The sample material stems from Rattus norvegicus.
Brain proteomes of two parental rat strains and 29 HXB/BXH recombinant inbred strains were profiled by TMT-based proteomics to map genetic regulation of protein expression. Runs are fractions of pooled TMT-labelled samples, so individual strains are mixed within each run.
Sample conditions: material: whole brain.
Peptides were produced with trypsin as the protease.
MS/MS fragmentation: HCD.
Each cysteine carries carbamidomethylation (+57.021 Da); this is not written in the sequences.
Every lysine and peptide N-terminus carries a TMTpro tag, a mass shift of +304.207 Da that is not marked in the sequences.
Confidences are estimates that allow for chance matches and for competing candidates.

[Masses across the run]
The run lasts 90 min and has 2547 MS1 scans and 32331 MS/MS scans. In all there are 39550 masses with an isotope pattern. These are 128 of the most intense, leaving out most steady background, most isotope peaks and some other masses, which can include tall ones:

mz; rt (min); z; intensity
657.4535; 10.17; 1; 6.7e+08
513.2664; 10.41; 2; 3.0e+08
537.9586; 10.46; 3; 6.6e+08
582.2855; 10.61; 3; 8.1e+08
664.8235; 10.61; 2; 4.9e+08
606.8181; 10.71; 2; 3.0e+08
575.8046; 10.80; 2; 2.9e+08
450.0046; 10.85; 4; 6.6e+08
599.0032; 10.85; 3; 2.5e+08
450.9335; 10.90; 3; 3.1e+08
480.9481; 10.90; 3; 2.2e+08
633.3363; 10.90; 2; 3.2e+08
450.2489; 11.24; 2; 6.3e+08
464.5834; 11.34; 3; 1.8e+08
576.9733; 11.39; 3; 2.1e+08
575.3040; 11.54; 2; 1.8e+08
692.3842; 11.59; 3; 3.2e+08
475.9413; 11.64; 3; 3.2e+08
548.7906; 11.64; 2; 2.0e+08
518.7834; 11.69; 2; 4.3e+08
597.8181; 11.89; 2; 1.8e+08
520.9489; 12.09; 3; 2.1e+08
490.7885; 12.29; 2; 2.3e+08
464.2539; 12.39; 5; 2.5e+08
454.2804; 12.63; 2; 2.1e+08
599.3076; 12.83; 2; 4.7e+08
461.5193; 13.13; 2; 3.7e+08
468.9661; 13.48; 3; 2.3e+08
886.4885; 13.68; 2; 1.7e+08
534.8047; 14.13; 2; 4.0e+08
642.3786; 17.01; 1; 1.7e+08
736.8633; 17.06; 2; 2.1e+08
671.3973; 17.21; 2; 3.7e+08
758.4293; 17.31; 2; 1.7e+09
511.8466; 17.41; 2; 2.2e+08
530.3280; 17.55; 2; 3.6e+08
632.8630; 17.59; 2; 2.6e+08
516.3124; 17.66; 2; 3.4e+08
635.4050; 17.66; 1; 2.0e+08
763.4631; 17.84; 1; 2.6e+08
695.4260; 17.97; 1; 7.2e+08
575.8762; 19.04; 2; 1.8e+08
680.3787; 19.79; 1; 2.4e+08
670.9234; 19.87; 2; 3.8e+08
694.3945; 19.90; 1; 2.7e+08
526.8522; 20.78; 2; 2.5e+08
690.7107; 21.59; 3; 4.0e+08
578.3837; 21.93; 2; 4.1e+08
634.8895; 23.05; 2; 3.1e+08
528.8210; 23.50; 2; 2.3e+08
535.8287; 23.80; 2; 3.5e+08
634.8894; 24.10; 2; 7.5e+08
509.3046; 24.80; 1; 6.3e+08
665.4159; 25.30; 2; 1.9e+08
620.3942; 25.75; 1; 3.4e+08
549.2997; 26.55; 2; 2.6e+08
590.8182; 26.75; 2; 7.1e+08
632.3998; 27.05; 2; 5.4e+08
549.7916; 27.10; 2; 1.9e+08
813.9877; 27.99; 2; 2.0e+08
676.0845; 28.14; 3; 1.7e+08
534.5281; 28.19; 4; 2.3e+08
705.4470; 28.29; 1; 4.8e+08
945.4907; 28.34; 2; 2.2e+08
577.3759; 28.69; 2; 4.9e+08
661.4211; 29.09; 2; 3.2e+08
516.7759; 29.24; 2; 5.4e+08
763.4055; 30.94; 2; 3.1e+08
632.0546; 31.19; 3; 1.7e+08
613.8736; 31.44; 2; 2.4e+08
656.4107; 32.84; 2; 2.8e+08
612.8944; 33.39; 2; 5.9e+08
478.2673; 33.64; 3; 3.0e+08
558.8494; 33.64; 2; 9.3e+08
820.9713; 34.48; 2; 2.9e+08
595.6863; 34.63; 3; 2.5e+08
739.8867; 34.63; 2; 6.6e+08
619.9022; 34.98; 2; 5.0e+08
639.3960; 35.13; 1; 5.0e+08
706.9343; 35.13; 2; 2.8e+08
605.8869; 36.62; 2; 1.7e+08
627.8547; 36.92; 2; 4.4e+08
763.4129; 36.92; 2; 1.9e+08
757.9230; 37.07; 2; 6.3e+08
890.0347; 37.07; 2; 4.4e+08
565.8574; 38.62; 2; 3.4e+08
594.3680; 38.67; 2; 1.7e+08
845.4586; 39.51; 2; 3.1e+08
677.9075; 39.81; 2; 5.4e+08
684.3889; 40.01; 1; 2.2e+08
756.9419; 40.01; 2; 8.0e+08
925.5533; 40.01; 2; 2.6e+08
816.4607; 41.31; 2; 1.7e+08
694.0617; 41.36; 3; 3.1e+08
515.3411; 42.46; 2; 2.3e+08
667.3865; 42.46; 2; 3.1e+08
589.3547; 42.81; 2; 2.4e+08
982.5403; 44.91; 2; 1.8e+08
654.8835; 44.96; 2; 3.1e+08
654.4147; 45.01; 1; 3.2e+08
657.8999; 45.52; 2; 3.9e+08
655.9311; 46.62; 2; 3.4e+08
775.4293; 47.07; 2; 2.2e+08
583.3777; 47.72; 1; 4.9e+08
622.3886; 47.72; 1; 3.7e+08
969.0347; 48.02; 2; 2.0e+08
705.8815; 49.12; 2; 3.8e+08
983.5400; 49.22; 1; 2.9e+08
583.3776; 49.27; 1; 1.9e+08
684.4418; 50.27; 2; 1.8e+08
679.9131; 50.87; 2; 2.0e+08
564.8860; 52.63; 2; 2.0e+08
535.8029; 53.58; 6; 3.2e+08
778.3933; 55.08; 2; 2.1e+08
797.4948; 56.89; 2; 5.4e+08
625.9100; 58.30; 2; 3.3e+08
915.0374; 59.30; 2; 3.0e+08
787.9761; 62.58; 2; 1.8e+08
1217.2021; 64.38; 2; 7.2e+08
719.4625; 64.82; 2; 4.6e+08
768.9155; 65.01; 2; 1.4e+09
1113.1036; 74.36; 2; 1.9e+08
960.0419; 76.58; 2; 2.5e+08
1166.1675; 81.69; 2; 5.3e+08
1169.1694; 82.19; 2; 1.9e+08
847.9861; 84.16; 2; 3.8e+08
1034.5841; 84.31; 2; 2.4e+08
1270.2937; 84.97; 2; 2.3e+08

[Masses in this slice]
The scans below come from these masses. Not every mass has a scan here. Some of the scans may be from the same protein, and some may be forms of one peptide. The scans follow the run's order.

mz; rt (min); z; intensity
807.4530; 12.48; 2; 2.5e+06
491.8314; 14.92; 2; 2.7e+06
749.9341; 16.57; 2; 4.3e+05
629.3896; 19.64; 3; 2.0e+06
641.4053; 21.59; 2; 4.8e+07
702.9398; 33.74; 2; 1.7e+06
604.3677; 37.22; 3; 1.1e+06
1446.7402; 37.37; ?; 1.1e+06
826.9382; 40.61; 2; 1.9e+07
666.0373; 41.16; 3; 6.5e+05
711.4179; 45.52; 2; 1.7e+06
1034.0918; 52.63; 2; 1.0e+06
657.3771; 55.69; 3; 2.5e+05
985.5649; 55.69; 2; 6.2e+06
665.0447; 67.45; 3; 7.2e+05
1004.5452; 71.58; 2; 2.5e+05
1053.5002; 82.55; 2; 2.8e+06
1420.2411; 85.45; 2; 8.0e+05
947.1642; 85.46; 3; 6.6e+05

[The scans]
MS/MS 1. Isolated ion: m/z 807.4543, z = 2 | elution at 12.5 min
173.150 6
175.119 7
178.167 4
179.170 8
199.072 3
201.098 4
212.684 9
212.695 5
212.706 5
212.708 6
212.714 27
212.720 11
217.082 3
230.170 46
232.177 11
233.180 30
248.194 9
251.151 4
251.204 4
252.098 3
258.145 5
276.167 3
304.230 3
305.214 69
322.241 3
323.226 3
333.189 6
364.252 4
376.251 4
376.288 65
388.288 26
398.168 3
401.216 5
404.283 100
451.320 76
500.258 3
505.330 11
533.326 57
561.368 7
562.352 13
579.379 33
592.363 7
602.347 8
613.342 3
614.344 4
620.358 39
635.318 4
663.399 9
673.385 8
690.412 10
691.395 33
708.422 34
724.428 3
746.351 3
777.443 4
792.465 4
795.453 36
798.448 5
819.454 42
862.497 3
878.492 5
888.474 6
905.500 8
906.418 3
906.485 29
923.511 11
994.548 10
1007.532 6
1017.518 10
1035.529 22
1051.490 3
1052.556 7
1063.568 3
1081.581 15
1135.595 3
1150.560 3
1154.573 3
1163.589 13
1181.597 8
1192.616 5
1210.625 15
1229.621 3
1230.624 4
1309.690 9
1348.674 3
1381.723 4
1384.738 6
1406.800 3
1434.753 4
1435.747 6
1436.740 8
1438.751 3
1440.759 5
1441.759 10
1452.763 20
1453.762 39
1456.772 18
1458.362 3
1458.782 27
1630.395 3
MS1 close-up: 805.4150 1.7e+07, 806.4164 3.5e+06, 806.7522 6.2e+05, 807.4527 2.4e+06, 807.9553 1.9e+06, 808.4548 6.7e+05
Match: VESAQSEQK
Reliability: high
Alternatives: n/a
Assignments:
int(ES-18): 199.072
int(ES): 217.082
intact tag: 305.214
a1: 376.288
b1: 404.283
y1: 451.320
a2: 505.330
b2: 533.326
y2-18: 561.368
y2-17: 562.352
y2: 579.379
a3: 592.363
b3-18: 602.347
b3: 620.358
a4: 663.399
b4-18: 673.385
y3-18: 690.412
b4: 691.395
y3: 708.422
y4-18: 777.443
y4: 795.453
p-18^2: 798.448
b5: 819.454
a6: 878.492
b6-18: 888.474
y5-18: 905.500
b6: 906.485
y5: 923.511
y6: 994.548
a7: 1007.532
b7-18: 1017.518
b7: 1035.529
y7-18: 1063.568
y7: 1081.581
a8: 1135.595
b8: 1163.589
y8-18: 1192.616
y8: 1210.625

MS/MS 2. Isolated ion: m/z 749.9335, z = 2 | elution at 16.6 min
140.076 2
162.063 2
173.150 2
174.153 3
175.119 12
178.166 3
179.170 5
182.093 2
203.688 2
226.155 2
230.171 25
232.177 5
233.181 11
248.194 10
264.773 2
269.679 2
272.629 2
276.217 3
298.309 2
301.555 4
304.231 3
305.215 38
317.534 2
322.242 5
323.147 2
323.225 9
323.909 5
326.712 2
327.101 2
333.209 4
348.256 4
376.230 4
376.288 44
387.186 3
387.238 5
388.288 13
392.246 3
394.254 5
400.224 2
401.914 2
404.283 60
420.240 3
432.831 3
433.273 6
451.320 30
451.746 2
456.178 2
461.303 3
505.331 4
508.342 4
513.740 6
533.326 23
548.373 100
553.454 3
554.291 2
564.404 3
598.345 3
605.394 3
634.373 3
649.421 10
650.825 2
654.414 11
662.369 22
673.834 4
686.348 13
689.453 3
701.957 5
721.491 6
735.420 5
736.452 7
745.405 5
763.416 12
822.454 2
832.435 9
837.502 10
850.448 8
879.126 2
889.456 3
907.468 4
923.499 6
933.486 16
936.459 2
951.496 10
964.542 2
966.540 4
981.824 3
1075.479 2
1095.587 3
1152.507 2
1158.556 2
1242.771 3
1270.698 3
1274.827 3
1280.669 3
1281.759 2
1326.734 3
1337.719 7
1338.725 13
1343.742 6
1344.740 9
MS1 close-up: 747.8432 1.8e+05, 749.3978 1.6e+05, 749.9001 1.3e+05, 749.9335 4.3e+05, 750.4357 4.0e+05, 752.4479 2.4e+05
Match: VEETSTPK
Reliability: high
Alternatives: n/a
Assignments:
intact tag: 305.215
a1: 376.288
int(TSTP): 387.186
b1: 404.283
y1: 451.320
a2: 505.331
b2: 533.326
y2: 548.373
a3: 634.373
y3: 649.421
b3: 662.369
a4: 735.420
y4: 736.452
b4-18: 745.405
b4: 763.416
a5: 822.454
b5-18: 832.435
y5: 837.502
b5: 850.448
a6: 923.499
b6-18: 933.486
b6: 951.496
y6: 966.540
y7: 1095.587

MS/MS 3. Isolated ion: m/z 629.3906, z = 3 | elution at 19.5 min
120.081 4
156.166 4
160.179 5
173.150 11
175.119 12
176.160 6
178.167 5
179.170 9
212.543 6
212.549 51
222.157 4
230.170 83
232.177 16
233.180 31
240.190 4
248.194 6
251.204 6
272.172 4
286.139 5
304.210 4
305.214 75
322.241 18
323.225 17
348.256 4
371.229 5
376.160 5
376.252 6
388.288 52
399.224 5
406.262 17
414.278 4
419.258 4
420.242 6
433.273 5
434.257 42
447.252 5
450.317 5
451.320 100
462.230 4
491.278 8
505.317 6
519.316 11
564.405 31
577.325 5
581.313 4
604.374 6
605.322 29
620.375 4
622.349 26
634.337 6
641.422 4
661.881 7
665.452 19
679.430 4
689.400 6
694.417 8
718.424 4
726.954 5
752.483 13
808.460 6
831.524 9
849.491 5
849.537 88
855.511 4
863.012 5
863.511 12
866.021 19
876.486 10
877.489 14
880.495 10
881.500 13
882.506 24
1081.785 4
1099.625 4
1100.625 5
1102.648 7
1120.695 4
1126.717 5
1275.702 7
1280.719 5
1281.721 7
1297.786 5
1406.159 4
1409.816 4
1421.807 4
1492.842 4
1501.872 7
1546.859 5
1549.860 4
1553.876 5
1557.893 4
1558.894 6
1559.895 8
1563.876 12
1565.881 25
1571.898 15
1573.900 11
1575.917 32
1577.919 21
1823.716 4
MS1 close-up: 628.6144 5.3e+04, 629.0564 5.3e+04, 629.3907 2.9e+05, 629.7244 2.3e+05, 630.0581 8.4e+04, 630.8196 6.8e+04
Match: EGNKPSTLK
Reliability: high
Alternatives: n/a
Assignments:
int(PST): 286.139
intact tag: 305.214
int(PSTL): 399.224
a1: 406.262
b1: 434.257
y1: 451.320
b2: 491.278
b4^2: 519.316
y2: 564.405
a3: 577.325
int(GNK): 604.374
b3: 605.322
y6^2: 641.422
b7^2: 661.881
y3: 665.452
b8^2: 718.424
y8^2: 726.954
y4: 752.483
y5-18: 831.524
y5: 849.537

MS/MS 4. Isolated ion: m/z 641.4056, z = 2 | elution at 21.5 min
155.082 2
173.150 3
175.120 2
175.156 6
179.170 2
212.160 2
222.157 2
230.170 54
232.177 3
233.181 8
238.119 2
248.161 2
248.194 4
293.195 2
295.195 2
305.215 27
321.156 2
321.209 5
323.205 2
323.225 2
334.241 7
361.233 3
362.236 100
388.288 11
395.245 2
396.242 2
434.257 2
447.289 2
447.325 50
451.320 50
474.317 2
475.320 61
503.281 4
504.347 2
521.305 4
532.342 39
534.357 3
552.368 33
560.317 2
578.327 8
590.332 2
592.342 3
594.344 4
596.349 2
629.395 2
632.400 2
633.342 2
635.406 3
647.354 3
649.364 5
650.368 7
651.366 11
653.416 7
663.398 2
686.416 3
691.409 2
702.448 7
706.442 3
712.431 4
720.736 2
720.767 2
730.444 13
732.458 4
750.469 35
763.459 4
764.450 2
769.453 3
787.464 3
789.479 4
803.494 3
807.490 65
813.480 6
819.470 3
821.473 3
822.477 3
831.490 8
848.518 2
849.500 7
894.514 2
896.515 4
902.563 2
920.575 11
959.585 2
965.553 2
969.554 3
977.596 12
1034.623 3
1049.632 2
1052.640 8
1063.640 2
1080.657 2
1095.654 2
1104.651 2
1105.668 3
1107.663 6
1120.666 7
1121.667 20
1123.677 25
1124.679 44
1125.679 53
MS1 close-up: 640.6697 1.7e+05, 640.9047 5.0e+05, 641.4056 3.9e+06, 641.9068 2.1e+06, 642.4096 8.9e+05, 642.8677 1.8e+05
Match: GIGPTTK
Reliability: high
Alternatives: n/a
Assignments:
int(GP): 155.082
intact tag: 305.215
a1: 334.241
b1: 362.236
y5-18^2: 395.245
a2: 447.325
y1: 451.320
b2: 475.320
a3: 504.347
b3: 532.342
y2-18: 534.357
y2: 552.368
b4: 629.395
p-18^2: 632.400
y3-18: 635.406
y3: 653.416
a5: 702.448
b5-18: 712.431
b5: 730.444
y4-18: 732.458
y4: 750.469
y5-18: 789.479
a6: 803.494
y5: 807.490
b6-18: 813.480
b6: 831.490
y6-18: 902.563
y6: 920.575

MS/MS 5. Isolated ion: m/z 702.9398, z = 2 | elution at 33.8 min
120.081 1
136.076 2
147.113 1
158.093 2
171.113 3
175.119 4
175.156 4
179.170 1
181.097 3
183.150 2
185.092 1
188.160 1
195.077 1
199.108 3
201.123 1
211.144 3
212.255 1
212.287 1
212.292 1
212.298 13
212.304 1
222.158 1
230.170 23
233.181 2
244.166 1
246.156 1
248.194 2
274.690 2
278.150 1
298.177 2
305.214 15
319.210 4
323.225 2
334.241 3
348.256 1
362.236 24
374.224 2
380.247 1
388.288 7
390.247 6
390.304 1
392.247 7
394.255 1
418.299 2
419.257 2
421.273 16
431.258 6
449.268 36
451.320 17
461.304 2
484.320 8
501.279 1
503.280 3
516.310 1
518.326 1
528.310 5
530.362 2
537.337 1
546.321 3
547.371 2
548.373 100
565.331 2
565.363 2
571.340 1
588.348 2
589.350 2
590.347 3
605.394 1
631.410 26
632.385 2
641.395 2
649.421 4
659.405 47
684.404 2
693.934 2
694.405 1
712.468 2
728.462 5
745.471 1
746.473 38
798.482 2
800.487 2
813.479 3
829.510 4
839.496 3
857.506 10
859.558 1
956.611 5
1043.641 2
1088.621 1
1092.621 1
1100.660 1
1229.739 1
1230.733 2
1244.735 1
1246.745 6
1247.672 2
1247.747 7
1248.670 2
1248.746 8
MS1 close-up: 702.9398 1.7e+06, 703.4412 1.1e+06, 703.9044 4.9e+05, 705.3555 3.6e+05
Match: GSPLPTPK
Reliability: high
Alternatives: n/a
Assignments:
int(PT-28): 171.113
int(PT-18): 181.097
int(PL-28): 183.150
int(SP): 185.092
int(PT): 199.108
int(PL): 211.144
int(SPL): 298.177
intact tag: 305.214
a1: 334.241
b1: 362.236
a2: 421.273
b2-18: 431.258
b2: 449.268
y1: 451.320
a3: 518.326
b3-18: 528.310
y2-18: 530.362
b3: 546.321
y2: 548.373
y3-18: 631.410
b4-18: 641.395
y3: 649.421
b4: 659.405
p-18^2: 693.934
y4-18: 728.462
y4: 746.473
a6: 829.510
b6-18: 839.496
b6: 857.506
y5: 859.558
y6: 956.611
y7: 1043.641

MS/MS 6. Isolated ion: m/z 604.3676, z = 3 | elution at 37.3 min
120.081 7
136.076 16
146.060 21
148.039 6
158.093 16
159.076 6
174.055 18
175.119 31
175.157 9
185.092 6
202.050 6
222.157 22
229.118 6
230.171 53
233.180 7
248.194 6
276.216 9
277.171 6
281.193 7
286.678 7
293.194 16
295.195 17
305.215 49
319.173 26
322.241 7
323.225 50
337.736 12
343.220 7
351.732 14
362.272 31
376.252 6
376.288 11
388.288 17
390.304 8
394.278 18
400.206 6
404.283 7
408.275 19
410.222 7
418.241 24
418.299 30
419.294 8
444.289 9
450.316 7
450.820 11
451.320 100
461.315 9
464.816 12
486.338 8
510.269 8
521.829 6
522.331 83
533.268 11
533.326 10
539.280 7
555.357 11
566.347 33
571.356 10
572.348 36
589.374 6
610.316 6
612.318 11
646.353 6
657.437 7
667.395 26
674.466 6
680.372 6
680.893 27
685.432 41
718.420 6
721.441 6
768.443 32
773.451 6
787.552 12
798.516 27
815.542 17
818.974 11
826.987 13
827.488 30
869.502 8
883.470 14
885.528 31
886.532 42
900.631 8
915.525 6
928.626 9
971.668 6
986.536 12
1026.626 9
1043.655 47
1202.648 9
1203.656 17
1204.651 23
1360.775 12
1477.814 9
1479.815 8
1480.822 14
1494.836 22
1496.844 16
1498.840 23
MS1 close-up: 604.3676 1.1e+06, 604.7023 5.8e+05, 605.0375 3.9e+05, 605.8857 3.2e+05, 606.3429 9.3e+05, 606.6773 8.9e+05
Match: RQLLLDTTDK
Reliability: high
Alternatives: n/a
Assignments:
b2-17^2: 286.678
intact tag: 305.215
b3-17^2: 343.220
b3^2: 351.732
b4^2: 408.275
y1: 451.320
b1: 461.315
b5^2: 464.816
b6^2: 522.331
y2: 566.347
b2-17: 572.348
b2: 589.374
y3: 667.395
a3: 674.466
b9^2: 680.893
b3-17: 685.432
y4: 768.443
a4: 787.552
b4-17: 798.516
b4: 815.542
y5: 883.470
a5: 900.631
b5: 928.626
b6-17: 1026.626
b6: 1043.655
b9: 1360.775

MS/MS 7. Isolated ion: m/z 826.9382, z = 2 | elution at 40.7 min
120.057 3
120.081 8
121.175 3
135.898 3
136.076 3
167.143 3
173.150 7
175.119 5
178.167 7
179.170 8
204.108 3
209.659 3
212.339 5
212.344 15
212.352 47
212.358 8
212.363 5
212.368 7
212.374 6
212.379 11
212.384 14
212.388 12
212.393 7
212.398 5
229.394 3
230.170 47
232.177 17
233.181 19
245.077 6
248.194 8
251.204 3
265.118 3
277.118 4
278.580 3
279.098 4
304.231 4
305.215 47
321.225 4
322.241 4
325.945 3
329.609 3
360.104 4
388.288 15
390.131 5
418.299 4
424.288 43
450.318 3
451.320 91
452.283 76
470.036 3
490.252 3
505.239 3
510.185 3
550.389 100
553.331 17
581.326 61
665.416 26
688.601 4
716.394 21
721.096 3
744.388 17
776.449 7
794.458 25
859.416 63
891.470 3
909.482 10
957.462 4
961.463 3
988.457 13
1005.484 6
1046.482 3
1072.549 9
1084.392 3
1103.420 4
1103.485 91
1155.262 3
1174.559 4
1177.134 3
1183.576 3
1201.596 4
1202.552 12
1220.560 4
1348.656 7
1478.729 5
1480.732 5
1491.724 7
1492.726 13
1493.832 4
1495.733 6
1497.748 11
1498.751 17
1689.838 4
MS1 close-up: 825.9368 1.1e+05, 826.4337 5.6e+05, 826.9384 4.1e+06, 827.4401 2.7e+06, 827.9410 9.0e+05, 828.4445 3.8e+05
Match: FEYDEDVK
Reliability: high
Alternatives: n/a
Assignments:
imm. F: 120.081
imm. Y: 136.076
int(DE): 245.077
int(YD): 279.098
intact tag: 305.215
int(DED): 360.104
a1: 424.288
y1: 451.320
b1: 452.283
y2: 550.389
a2: 553.331
b2: 581.326
y3: 665.416
a3: 716.394
b3: 744.388
y4-18: 776.449
y4: 794.458
b4: 859.416
y5-18: 891.470
y5: 909.482
b5: 988.457
y6: 1072.549
b6: 1103.485
a7: 1174.559
y7-18: 1183.576
y7: 1201.596
b7: 1202.552

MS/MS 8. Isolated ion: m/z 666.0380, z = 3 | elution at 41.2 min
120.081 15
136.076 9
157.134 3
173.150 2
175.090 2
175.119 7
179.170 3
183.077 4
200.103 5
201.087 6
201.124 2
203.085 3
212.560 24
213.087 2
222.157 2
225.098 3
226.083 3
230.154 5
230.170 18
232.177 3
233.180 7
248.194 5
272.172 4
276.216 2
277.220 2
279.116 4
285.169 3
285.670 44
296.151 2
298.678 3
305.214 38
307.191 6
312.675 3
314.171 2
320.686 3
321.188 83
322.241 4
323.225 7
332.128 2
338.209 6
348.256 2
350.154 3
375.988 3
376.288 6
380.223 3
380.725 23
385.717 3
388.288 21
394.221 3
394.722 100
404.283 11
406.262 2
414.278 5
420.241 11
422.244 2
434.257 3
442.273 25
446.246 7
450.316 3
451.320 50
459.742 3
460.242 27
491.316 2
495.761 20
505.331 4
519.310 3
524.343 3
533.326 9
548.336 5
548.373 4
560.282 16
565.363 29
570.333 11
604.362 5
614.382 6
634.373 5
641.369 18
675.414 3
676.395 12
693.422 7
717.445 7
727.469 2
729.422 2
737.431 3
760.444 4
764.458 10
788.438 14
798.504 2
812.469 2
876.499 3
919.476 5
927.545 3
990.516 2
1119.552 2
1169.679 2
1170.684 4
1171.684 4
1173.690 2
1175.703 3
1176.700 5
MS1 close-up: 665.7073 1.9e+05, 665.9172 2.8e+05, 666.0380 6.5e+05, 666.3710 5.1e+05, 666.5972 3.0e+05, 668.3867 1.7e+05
Match: HQAFMAELAQNK
Reliability: high
Alternatives: n/a
Assignments:
imm. F: 120.081
int(MA-28): 175.090
int(AE-18): 183.077
int(QA): 200.103
int(AE): 201.087
int(MA): 203.085
int(FM): 279.116
b2^2: 285.670
intact tag: 305.214
b3-17^2: 312.675
int(AEL): 314.171
b3^2: 321.188
int(MAE): 332.128
int(AFM): 350.154
b4-18^2: 385.717
b4^2: 394.722
a1: 414.278
b1: 442.273
y1: 451.320
b5^2: 460.242
b6^2: 495.761
y2-17: 548.336
b7^2: 560.282
y2: 565.363
b2: 570.333
b3: 641.369
y3-18: 675.414
y3-17: 676.395
y3: 693.422
a4: 760.444
y4: 764.458
b4: 788.438
b5: 919.476
b6: 990.516
b7: 1119.552

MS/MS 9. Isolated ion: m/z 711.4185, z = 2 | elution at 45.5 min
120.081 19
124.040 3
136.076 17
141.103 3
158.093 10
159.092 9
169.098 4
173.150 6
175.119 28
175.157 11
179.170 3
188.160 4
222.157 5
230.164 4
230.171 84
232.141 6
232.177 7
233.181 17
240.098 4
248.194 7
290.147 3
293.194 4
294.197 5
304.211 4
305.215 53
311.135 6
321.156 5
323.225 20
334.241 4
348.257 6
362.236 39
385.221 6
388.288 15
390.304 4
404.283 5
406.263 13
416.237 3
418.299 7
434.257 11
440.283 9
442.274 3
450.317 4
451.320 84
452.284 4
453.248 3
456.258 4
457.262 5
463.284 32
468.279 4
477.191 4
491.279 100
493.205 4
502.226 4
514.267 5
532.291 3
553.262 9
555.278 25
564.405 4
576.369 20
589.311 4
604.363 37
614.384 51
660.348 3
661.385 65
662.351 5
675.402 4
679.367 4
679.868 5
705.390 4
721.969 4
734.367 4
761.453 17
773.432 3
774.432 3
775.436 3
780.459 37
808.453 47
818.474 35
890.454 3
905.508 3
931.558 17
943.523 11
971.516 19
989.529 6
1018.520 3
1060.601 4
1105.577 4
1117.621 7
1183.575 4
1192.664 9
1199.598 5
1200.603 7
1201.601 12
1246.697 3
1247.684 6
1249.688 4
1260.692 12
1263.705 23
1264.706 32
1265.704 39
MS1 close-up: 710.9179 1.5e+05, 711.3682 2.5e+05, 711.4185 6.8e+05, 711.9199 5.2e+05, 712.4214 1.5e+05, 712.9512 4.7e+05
Match: GELGFYK
Reliability: high
Alternatives: n/a
Assignments:
imm. F: 120.081
imm. Y: 136.076
intact tag: 305.215
a1: 334.241
b1: 362.236
y1: 451.320
a2: 463.284
b2: 491.279
a3: 576.369
b3: 604.363
y2: 614.384
b4: 661.385
y3: 761.453
a5: 780.459
b5: 808.453
y4: 818.474
y5: 931.558
a6: 943.523
b6: 971.516
y6: 1060.601

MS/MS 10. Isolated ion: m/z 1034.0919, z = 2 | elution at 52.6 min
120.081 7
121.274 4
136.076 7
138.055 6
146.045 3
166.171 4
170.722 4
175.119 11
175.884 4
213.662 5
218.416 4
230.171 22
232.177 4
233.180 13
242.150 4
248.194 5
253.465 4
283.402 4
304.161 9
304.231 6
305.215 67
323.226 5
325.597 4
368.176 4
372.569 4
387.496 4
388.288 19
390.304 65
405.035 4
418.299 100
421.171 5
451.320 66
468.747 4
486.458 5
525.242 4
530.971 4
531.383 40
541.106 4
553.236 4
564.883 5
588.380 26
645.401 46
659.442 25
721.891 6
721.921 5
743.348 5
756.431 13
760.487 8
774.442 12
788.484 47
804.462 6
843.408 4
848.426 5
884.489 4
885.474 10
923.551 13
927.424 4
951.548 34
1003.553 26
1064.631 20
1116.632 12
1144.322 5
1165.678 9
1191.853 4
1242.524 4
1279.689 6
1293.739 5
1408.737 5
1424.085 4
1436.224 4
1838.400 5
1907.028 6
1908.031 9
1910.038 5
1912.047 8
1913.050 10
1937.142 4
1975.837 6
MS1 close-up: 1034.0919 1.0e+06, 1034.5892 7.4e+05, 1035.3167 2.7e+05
Match: ILQEYITQEGHK
Reliability: high
Alternatives: n/a
Assignments:
imm. Y: 136.076
int(LQ): 242.150
intact tag: 305.215
a1: 390.304
b1: 418.299
int(QEY): 421.171
y1: 451.320
b2: 531.383
y2: 588.380
y3: 645.401
b3: 659.442
y4-18: 756.431
a4: 760.487
y4: 774.442
b4: 788.484
y5-18: 884.489
y5-17: 885.474
a5: 923.551
b5: 951.548
y6: 1003.553
b6: 1064.631
y7: 1116.632
b7: 1165.678
y8: 1279.689
b8: 1293.739
y9: 1408.737

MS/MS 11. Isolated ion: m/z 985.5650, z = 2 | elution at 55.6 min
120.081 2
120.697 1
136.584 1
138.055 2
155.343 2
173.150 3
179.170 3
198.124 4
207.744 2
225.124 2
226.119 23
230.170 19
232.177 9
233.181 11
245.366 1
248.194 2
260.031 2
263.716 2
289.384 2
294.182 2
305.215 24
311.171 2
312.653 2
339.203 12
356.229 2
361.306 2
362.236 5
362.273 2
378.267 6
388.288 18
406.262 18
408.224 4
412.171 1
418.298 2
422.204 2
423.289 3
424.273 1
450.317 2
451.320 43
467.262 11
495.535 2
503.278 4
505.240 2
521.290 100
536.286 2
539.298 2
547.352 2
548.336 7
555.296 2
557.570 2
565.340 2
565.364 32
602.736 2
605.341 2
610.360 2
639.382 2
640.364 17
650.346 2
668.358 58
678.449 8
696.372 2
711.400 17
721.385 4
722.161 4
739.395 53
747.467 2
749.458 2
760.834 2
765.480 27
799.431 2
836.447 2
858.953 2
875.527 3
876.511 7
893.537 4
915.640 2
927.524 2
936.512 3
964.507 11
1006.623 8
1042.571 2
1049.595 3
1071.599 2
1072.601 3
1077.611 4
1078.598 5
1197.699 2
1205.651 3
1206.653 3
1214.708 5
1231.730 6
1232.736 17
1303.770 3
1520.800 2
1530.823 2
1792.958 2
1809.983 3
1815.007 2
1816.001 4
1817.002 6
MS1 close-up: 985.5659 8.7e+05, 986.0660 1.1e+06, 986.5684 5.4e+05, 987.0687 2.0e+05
Match: TDFAPQLQSLNK
Reliability: high
Alternatives: n/a
Assignments:
imm. F: 120.081
int(PQ-28): 198.124
int(PQ): 226.119
intact tag: 305.215
int(PQL): 339.203
a1: 378.267
b1: 406.262
y1: 451.320
int(PQLQ): 467.262
b2-18: 503.278
b2: 521.290
y2-18: 547.352
y2-17: 548.336
y2: 565.364
a3: 640.364
b3-18: 650.346
b3: 668.358
y3: 678.449
a4: 711.400
b4-18: 721.385
b4: 739.395
y4-18: 747.467
y4: 765.480
b5: 836.447
y5-18: 875.527
y5-17: 876.511
y5: 893.537
a6: 936.512
b6: 964.507
y6: 1006.623
b8: 1205.651
b8 13C: 1206.653
y8-17: 1214.708
y8: 1231.730

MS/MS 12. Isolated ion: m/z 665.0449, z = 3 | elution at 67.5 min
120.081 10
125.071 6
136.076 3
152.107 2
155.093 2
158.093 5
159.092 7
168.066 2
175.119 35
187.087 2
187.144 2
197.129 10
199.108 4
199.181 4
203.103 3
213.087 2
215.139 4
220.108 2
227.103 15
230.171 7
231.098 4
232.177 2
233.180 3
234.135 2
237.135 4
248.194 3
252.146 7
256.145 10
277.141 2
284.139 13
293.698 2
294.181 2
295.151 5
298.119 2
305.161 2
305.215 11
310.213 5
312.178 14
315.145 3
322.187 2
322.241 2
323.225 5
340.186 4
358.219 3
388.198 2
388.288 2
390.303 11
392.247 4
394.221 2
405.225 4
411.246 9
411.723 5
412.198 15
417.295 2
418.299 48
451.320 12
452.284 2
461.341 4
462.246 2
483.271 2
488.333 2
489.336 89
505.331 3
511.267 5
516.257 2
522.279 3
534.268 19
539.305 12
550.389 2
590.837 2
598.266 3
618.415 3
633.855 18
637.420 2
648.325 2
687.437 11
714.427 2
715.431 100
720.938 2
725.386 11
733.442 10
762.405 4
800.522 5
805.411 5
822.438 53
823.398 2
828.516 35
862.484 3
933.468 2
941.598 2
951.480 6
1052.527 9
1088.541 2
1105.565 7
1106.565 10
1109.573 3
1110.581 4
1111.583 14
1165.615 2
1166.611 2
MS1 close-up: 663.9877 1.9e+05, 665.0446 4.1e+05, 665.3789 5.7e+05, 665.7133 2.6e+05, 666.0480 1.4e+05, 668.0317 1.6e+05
Match: LAPELLTEPWQVHR
Reliability: high
Alternatives: n/a
Assignments:
y1-17: 158.093
imm. W: 159.092
y1: 175.119
int(LT-28): 187.144
int(LT-18): 197.129
int(PE-28): 199.108
int(TE-28): 203.103
int(TE-18): 213.087
int(LT): 215.139
int(PE): 227.103
int(TE): 231.098
int(VH): 237.135
int(PW-28): 256.145
int(PW): 284.139
y2-17: 295.151
intact tag: 305.215
y2: 312.178
int(WQ): 315.145
int(PEL): 340.186
a1: 390.303
y3-17: 394.221
y3: 411.246
y6^2: 411.723
int(PWQ): 412.198
b1: 418.299
a2: 461.341
b2: 489.336
int(PWQV): 511.267
y4-17: 522.279
y4: 539.305
int(PWQVH): 648.325
a4: 687.437
b4: 715.431
y5: 725.386
a5: 800.522
y6-17: 805.411
y6: 822.438
b5: 828.516
y7-18: 933.468
b6: 941.598
y7: 951.480
y8: 1052.527
y9: 1165.615
y9 13C: 1166.611

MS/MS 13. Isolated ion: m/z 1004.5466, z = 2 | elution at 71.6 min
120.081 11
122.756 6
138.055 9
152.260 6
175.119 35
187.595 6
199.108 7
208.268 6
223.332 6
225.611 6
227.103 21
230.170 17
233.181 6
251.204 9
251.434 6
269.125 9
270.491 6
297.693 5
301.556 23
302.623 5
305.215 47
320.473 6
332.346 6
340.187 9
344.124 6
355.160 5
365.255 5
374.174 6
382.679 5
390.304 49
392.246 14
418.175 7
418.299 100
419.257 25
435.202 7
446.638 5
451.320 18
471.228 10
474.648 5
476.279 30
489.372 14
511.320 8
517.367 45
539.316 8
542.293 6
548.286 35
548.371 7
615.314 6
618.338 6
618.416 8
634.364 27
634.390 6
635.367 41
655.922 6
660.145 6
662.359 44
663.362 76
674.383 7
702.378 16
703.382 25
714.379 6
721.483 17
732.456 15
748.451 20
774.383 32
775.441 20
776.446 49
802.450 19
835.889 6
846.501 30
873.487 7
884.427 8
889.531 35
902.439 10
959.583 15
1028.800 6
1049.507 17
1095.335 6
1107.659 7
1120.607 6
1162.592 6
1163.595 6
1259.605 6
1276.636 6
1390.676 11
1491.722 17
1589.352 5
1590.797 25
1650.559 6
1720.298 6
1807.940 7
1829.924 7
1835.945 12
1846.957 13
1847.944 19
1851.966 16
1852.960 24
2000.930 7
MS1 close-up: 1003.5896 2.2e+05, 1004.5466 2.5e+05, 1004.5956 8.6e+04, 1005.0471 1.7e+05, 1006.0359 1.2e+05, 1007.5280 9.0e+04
Match: LVTNNIFQPEIMER
Reliability: high
Alternatives: n/a
Assignments:
imm. F: 120.081
y1: 175.119
intact tag: 305.215
int(PEI): 340.187
int(QPE): 355.160
int(EIM): 374.174
a1: 390.304
y3-17: 418.175
b1: 418.299
y3: 435.202
int(PEIM): 471.228
a2: 489.372
b2: 517.367
y4: 548.286
b3: 618.416
b4: 732.456
y6: 774.383
b5: 846.501
y7-18: 884.427
y7: 902.439
b6: 959.583
y8: 1049.507
y9: 1162.592
y9 13C: 1163.595
y10-17: 1259.605
y10: 1276.636
y11: 1390.676
y12: 1491.722
y13: 1590.797

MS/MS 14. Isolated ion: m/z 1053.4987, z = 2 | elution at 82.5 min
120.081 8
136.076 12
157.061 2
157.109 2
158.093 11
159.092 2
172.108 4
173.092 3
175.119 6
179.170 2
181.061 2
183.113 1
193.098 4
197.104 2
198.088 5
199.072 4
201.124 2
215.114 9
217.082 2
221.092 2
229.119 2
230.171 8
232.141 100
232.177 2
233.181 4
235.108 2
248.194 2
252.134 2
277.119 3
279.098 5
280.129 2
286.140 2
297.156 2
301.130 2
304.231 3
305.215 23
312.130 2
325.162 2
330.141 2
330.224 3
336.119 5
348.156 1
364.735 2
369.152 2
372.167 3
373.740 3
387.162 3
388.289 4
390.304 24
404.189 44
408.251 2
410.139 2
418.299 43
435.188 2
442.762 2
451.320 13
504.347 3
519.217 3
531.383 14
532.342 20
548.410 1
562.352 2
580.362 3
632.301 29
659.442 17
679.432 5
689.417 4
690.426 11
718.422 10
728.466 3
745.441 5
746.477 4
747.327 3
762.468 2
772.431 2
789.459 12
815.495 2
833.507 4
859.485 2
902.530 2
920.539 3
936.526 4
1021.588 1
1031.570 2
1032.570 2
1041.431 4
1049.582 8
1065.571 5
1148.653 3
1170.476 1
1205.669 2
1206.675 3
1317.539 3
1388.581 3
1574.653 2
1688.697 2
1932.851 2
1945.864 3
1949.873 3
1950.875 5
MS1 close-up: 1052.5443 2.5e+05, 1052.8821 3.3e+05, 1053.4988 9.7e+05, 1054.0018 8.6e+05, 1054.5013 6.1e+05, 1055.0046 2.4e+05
Match: LNWAFEMYDLDGDGR
Reliability: high
Alternatives: n/a
Assignments:
imm. F: 120.081
imm. Y: 136.076
y1-18: 157.109
y1-17: 158.093
imm. W: 159.092
y1: 175.119
int(DL-28): 201.124
y2-17: 215.114
int(DL): 229.119
y2: 232.141
int(FE): 277.119
int(YD): 279.098
int(LDG): 286.140
int(NW): 301.130
intact tag: 305.215
y3-17: 330.141
int(AFE): 348.156
int(NWA): 372.167
y4-17: 387.162
a1: 390.304
y4: 404.189
int(MYD): 410.139
b1: 418.299
a2: 504.347
y5: 519.217
b2: 532.342
y6: 632.301
a3: 690.426
b3: 718.422
y7: 747.327
b4-17: 772.431
b4: 789.459
b5: 936.526
y9: 1041.431
b6: 1065.571
y10: 1170.476
y11: 1317.539
y12: 1388.581
y13: 1574.653
y14: 1688.697
Probably co-isolated: ILQSSSEVGYDAM[Oxidation]LGDFVNMVEK/3 at m/z 1052.88, with y1 451.320, b2 531.383, y2 580.362, b3 659.442, y3 679.432, b4 746.477, b5 833.507, b6 920.539, b7 1049.582, b8 1148.653, b9 1205.669

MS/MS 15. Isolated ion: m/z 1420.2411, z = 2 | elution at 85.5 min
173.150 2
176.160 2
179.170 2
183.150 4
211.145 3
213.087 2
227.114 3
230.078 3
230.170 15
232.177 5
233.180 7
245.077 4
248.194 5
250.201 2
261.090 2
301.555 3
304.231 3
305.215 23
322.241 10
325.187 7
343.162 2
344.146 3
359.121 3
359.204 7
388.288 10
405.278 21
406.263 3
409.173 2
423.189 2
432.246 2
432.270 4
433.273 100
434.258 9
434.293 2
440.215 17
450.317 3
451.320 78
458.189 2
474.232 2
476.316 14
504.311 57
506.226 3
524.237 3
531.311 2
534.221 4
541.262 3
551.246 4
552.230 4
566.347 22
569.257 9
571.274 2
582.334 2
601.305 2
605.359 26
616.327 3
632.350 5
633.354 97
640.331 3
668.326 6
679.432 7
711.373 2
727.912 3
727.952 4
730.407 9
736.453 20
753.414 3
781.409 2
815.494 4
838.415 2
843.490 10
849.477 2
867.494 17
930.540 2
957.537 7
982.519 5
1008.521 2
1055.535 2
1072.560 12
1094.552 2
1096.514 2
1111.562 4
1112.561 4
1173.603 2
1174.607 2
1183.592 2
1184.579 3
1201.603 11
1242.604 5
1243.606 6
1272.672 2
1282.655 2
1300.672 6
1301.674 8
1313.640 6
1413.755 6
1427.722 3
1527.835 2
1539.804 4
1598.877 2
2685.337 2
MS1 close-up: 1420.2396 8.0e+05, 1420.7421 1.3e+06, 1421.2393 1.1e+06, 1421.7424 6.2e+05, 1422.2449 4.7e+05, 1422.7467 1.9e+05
Match: QAEPLNDEVLLAMEDMGLDK
Reliability: high
Alternatives: n/a
Assignments:
int(PL-28): 183.150
int(PL): 211.145
int(ND): 230.078
int(DE): 245.077
int(ME): 261.090
intact tag: 305.215
int(PLN): 325.187
int(LND): 343.162
int(DEV): 344.146
int(NDE): 359.121
a1: 405.278
b1: 433.273
y1-17: 434.293
int(PLND): 440.215
y1: 451.320
int(NDEV): 458.189
a2: 476.316
b2: 504.311
y2: 566.347
int(PLNDE): 569.257
a3: 605.359
b3-17: 616.327
b3: 633.354
int(PLNDEV): 668.326
y3: 679.432
b4: 730.407
y4: 736.453
a5: 815.494
b5: 843.490
y5-18: 849.477
y5: 867.494
b6: 957.537
y6: 982.519
y16^2: 1055.535
b7: 1072.560
y7: 1111.562
y7 13C: 1112.561
a8: 1173.603
a8 13C: 1174.607
b8-18: 1183.592
b8-17: 1184.579
b8: 1201.603
y8: 1242.604
y8 13C: 1243.606
a9: 1272.672
b9-18: 1282.655
b9: 1300.672
b9 13C: 1301.674
y9: 1313.640
b10: 1413.755
y11: 1539.804

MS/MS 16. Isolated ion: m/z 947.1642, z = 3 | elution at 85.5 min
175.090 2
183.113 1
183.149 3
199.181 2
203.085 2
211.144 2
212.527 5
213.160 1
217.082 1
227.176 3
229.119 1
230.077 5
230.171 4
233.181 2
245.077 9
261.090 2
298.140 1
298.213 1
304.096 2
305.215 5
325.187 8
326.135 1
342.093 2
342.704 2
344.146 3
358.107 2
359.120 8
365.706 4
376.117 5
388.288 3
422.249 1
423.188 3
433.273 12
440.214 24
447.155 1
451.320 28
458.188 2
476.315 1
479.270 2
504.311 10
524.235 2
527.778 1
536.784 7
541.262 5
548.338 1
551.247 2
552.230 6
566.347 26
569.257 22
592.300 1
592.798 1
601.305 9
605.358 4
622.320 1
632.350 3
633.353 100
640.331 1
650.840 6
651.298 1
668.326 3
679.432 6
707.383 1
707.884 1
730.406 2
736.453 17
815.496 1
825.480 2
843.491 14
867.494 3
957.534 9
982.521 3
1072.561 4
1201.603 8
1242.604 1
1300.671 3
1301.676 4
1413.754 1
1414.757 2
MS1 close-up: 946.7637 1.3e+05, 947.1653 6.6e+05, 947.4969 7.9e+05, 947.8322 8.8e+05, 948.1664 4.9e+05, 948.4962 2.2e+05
The same neutral mass as scan 15, in a different charge state and at about the same time. Recurring here: that scan's b10, y1, y2, y3, y4, y5, y6 and y8.
Match: QAEPLNDEVLLAMEDMGLDK
Reliability: high
Alternatives: n/a
Assignments:
int(AM-28): 175.090
int(PL-28): 183.149
int(LL-28): 199.181
int(AM): 203.085
int(PL): 211.144
int(VL): 213.160
int(DE-28): 217.082
int(LL): 227.176
int(EV): 229.119
int(ND): 230.077
int(DE): 245.077
int(ME): 261.090
int(AEP): 298.140
int(LLA): 298.213
int(DMG): 304.096
intact tag: 305.215
int(PLN): 325.187
int(DEV-18): 326.135
int(DEV): 344.146
int(MED-18): 358.107
int(NDE): 359.120
int(MED): 376.117
b1: 433.273
int(PLND): 440.214
int(AMED): 447.155
y1: 451.320
int(NDEV): 458.188
a2: 476.315
b2: 504.311
y2-18: 548.338
y2: 566.347
int(PLNDE): 569.257
a3: 605.358
b3: 633.353
int(PLNDEV): 668.326
y3: 679.432
b4: 730.406
y4: 736.453
a5: 815.496
b5-18: 825.480
b5: 843.491
y5: 867.494
b6: 957.534
y6: 982.521
b7: 1072.561
b8: 1201.603
y8: 1242.604
b9: 1300.671
b9 13C: 1301.676
b10: 1413.754
b10 13C: 1414.757

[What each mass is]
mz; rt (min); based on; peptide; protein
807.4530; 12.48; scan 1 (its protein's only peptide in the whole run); VESAQSEQK; Ncbp1 (rests on one peptide)
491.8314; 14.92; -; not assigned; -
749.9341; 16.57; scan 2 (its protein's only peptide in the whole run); VEETSTPK; Atn1 (rests on one peptide)
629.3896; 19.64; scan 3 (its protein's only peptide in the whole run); EGNKPSTLK; Pdzd8 (rests on one peptide)
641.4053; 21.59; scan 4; GIGPTTK; Tnr
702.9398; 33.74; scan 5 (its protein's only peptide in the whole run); GSPLPTPK; Brsk2 (rests on one peptide)
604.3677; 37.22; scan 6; RQLLLDTTDK; Sptbn2
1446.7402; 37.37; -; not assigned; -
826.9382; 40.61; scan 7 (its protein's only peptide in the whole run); FEYDEDVK; Usp5 (rests on one peptide)
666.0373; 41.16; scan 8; HQAFMAELAQNK; Sptbn4
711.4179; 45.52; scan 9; GELGFYK; Sptbn4
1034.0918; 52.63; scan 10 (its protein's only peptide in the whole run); ILQEYITQEGHK; Ap1m1 (rests on one peptide)
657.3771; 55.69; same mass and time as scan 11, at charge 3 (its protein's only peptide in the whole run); TDFAPQLQSLNK; Bphl (rests on one peptide)
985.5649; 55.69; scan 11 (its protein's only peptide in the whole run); TDFAPQLQSLNK; Bphl (rests on one peptide)
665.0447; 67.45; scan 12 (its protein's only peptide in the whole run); LAPELLTEPWQVHR; Rhbdd3 (rests on one peptide)
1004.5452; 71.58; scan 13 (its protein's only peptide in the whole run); LVTNNIFQPEIMER; Erbin (rests on one peptide)
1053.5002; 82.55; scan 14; LNWAFEMYDLDGDGR; Hpcal4
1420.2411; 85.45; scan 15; QAEPLNDEVLLAMEDMGLDK; Sik3
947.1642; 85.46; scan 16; QAEPLNDEVLLAMEDMGLDK; Sik3

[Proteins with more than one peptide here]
- Scans 8 and 9: 2 peptides of Spectrin, beta, non-erythrocytic 4 (Sptbn4, A0A0G2K677). These scans cover residues 1390-1401 and 2497-2503 of its 2609 residues.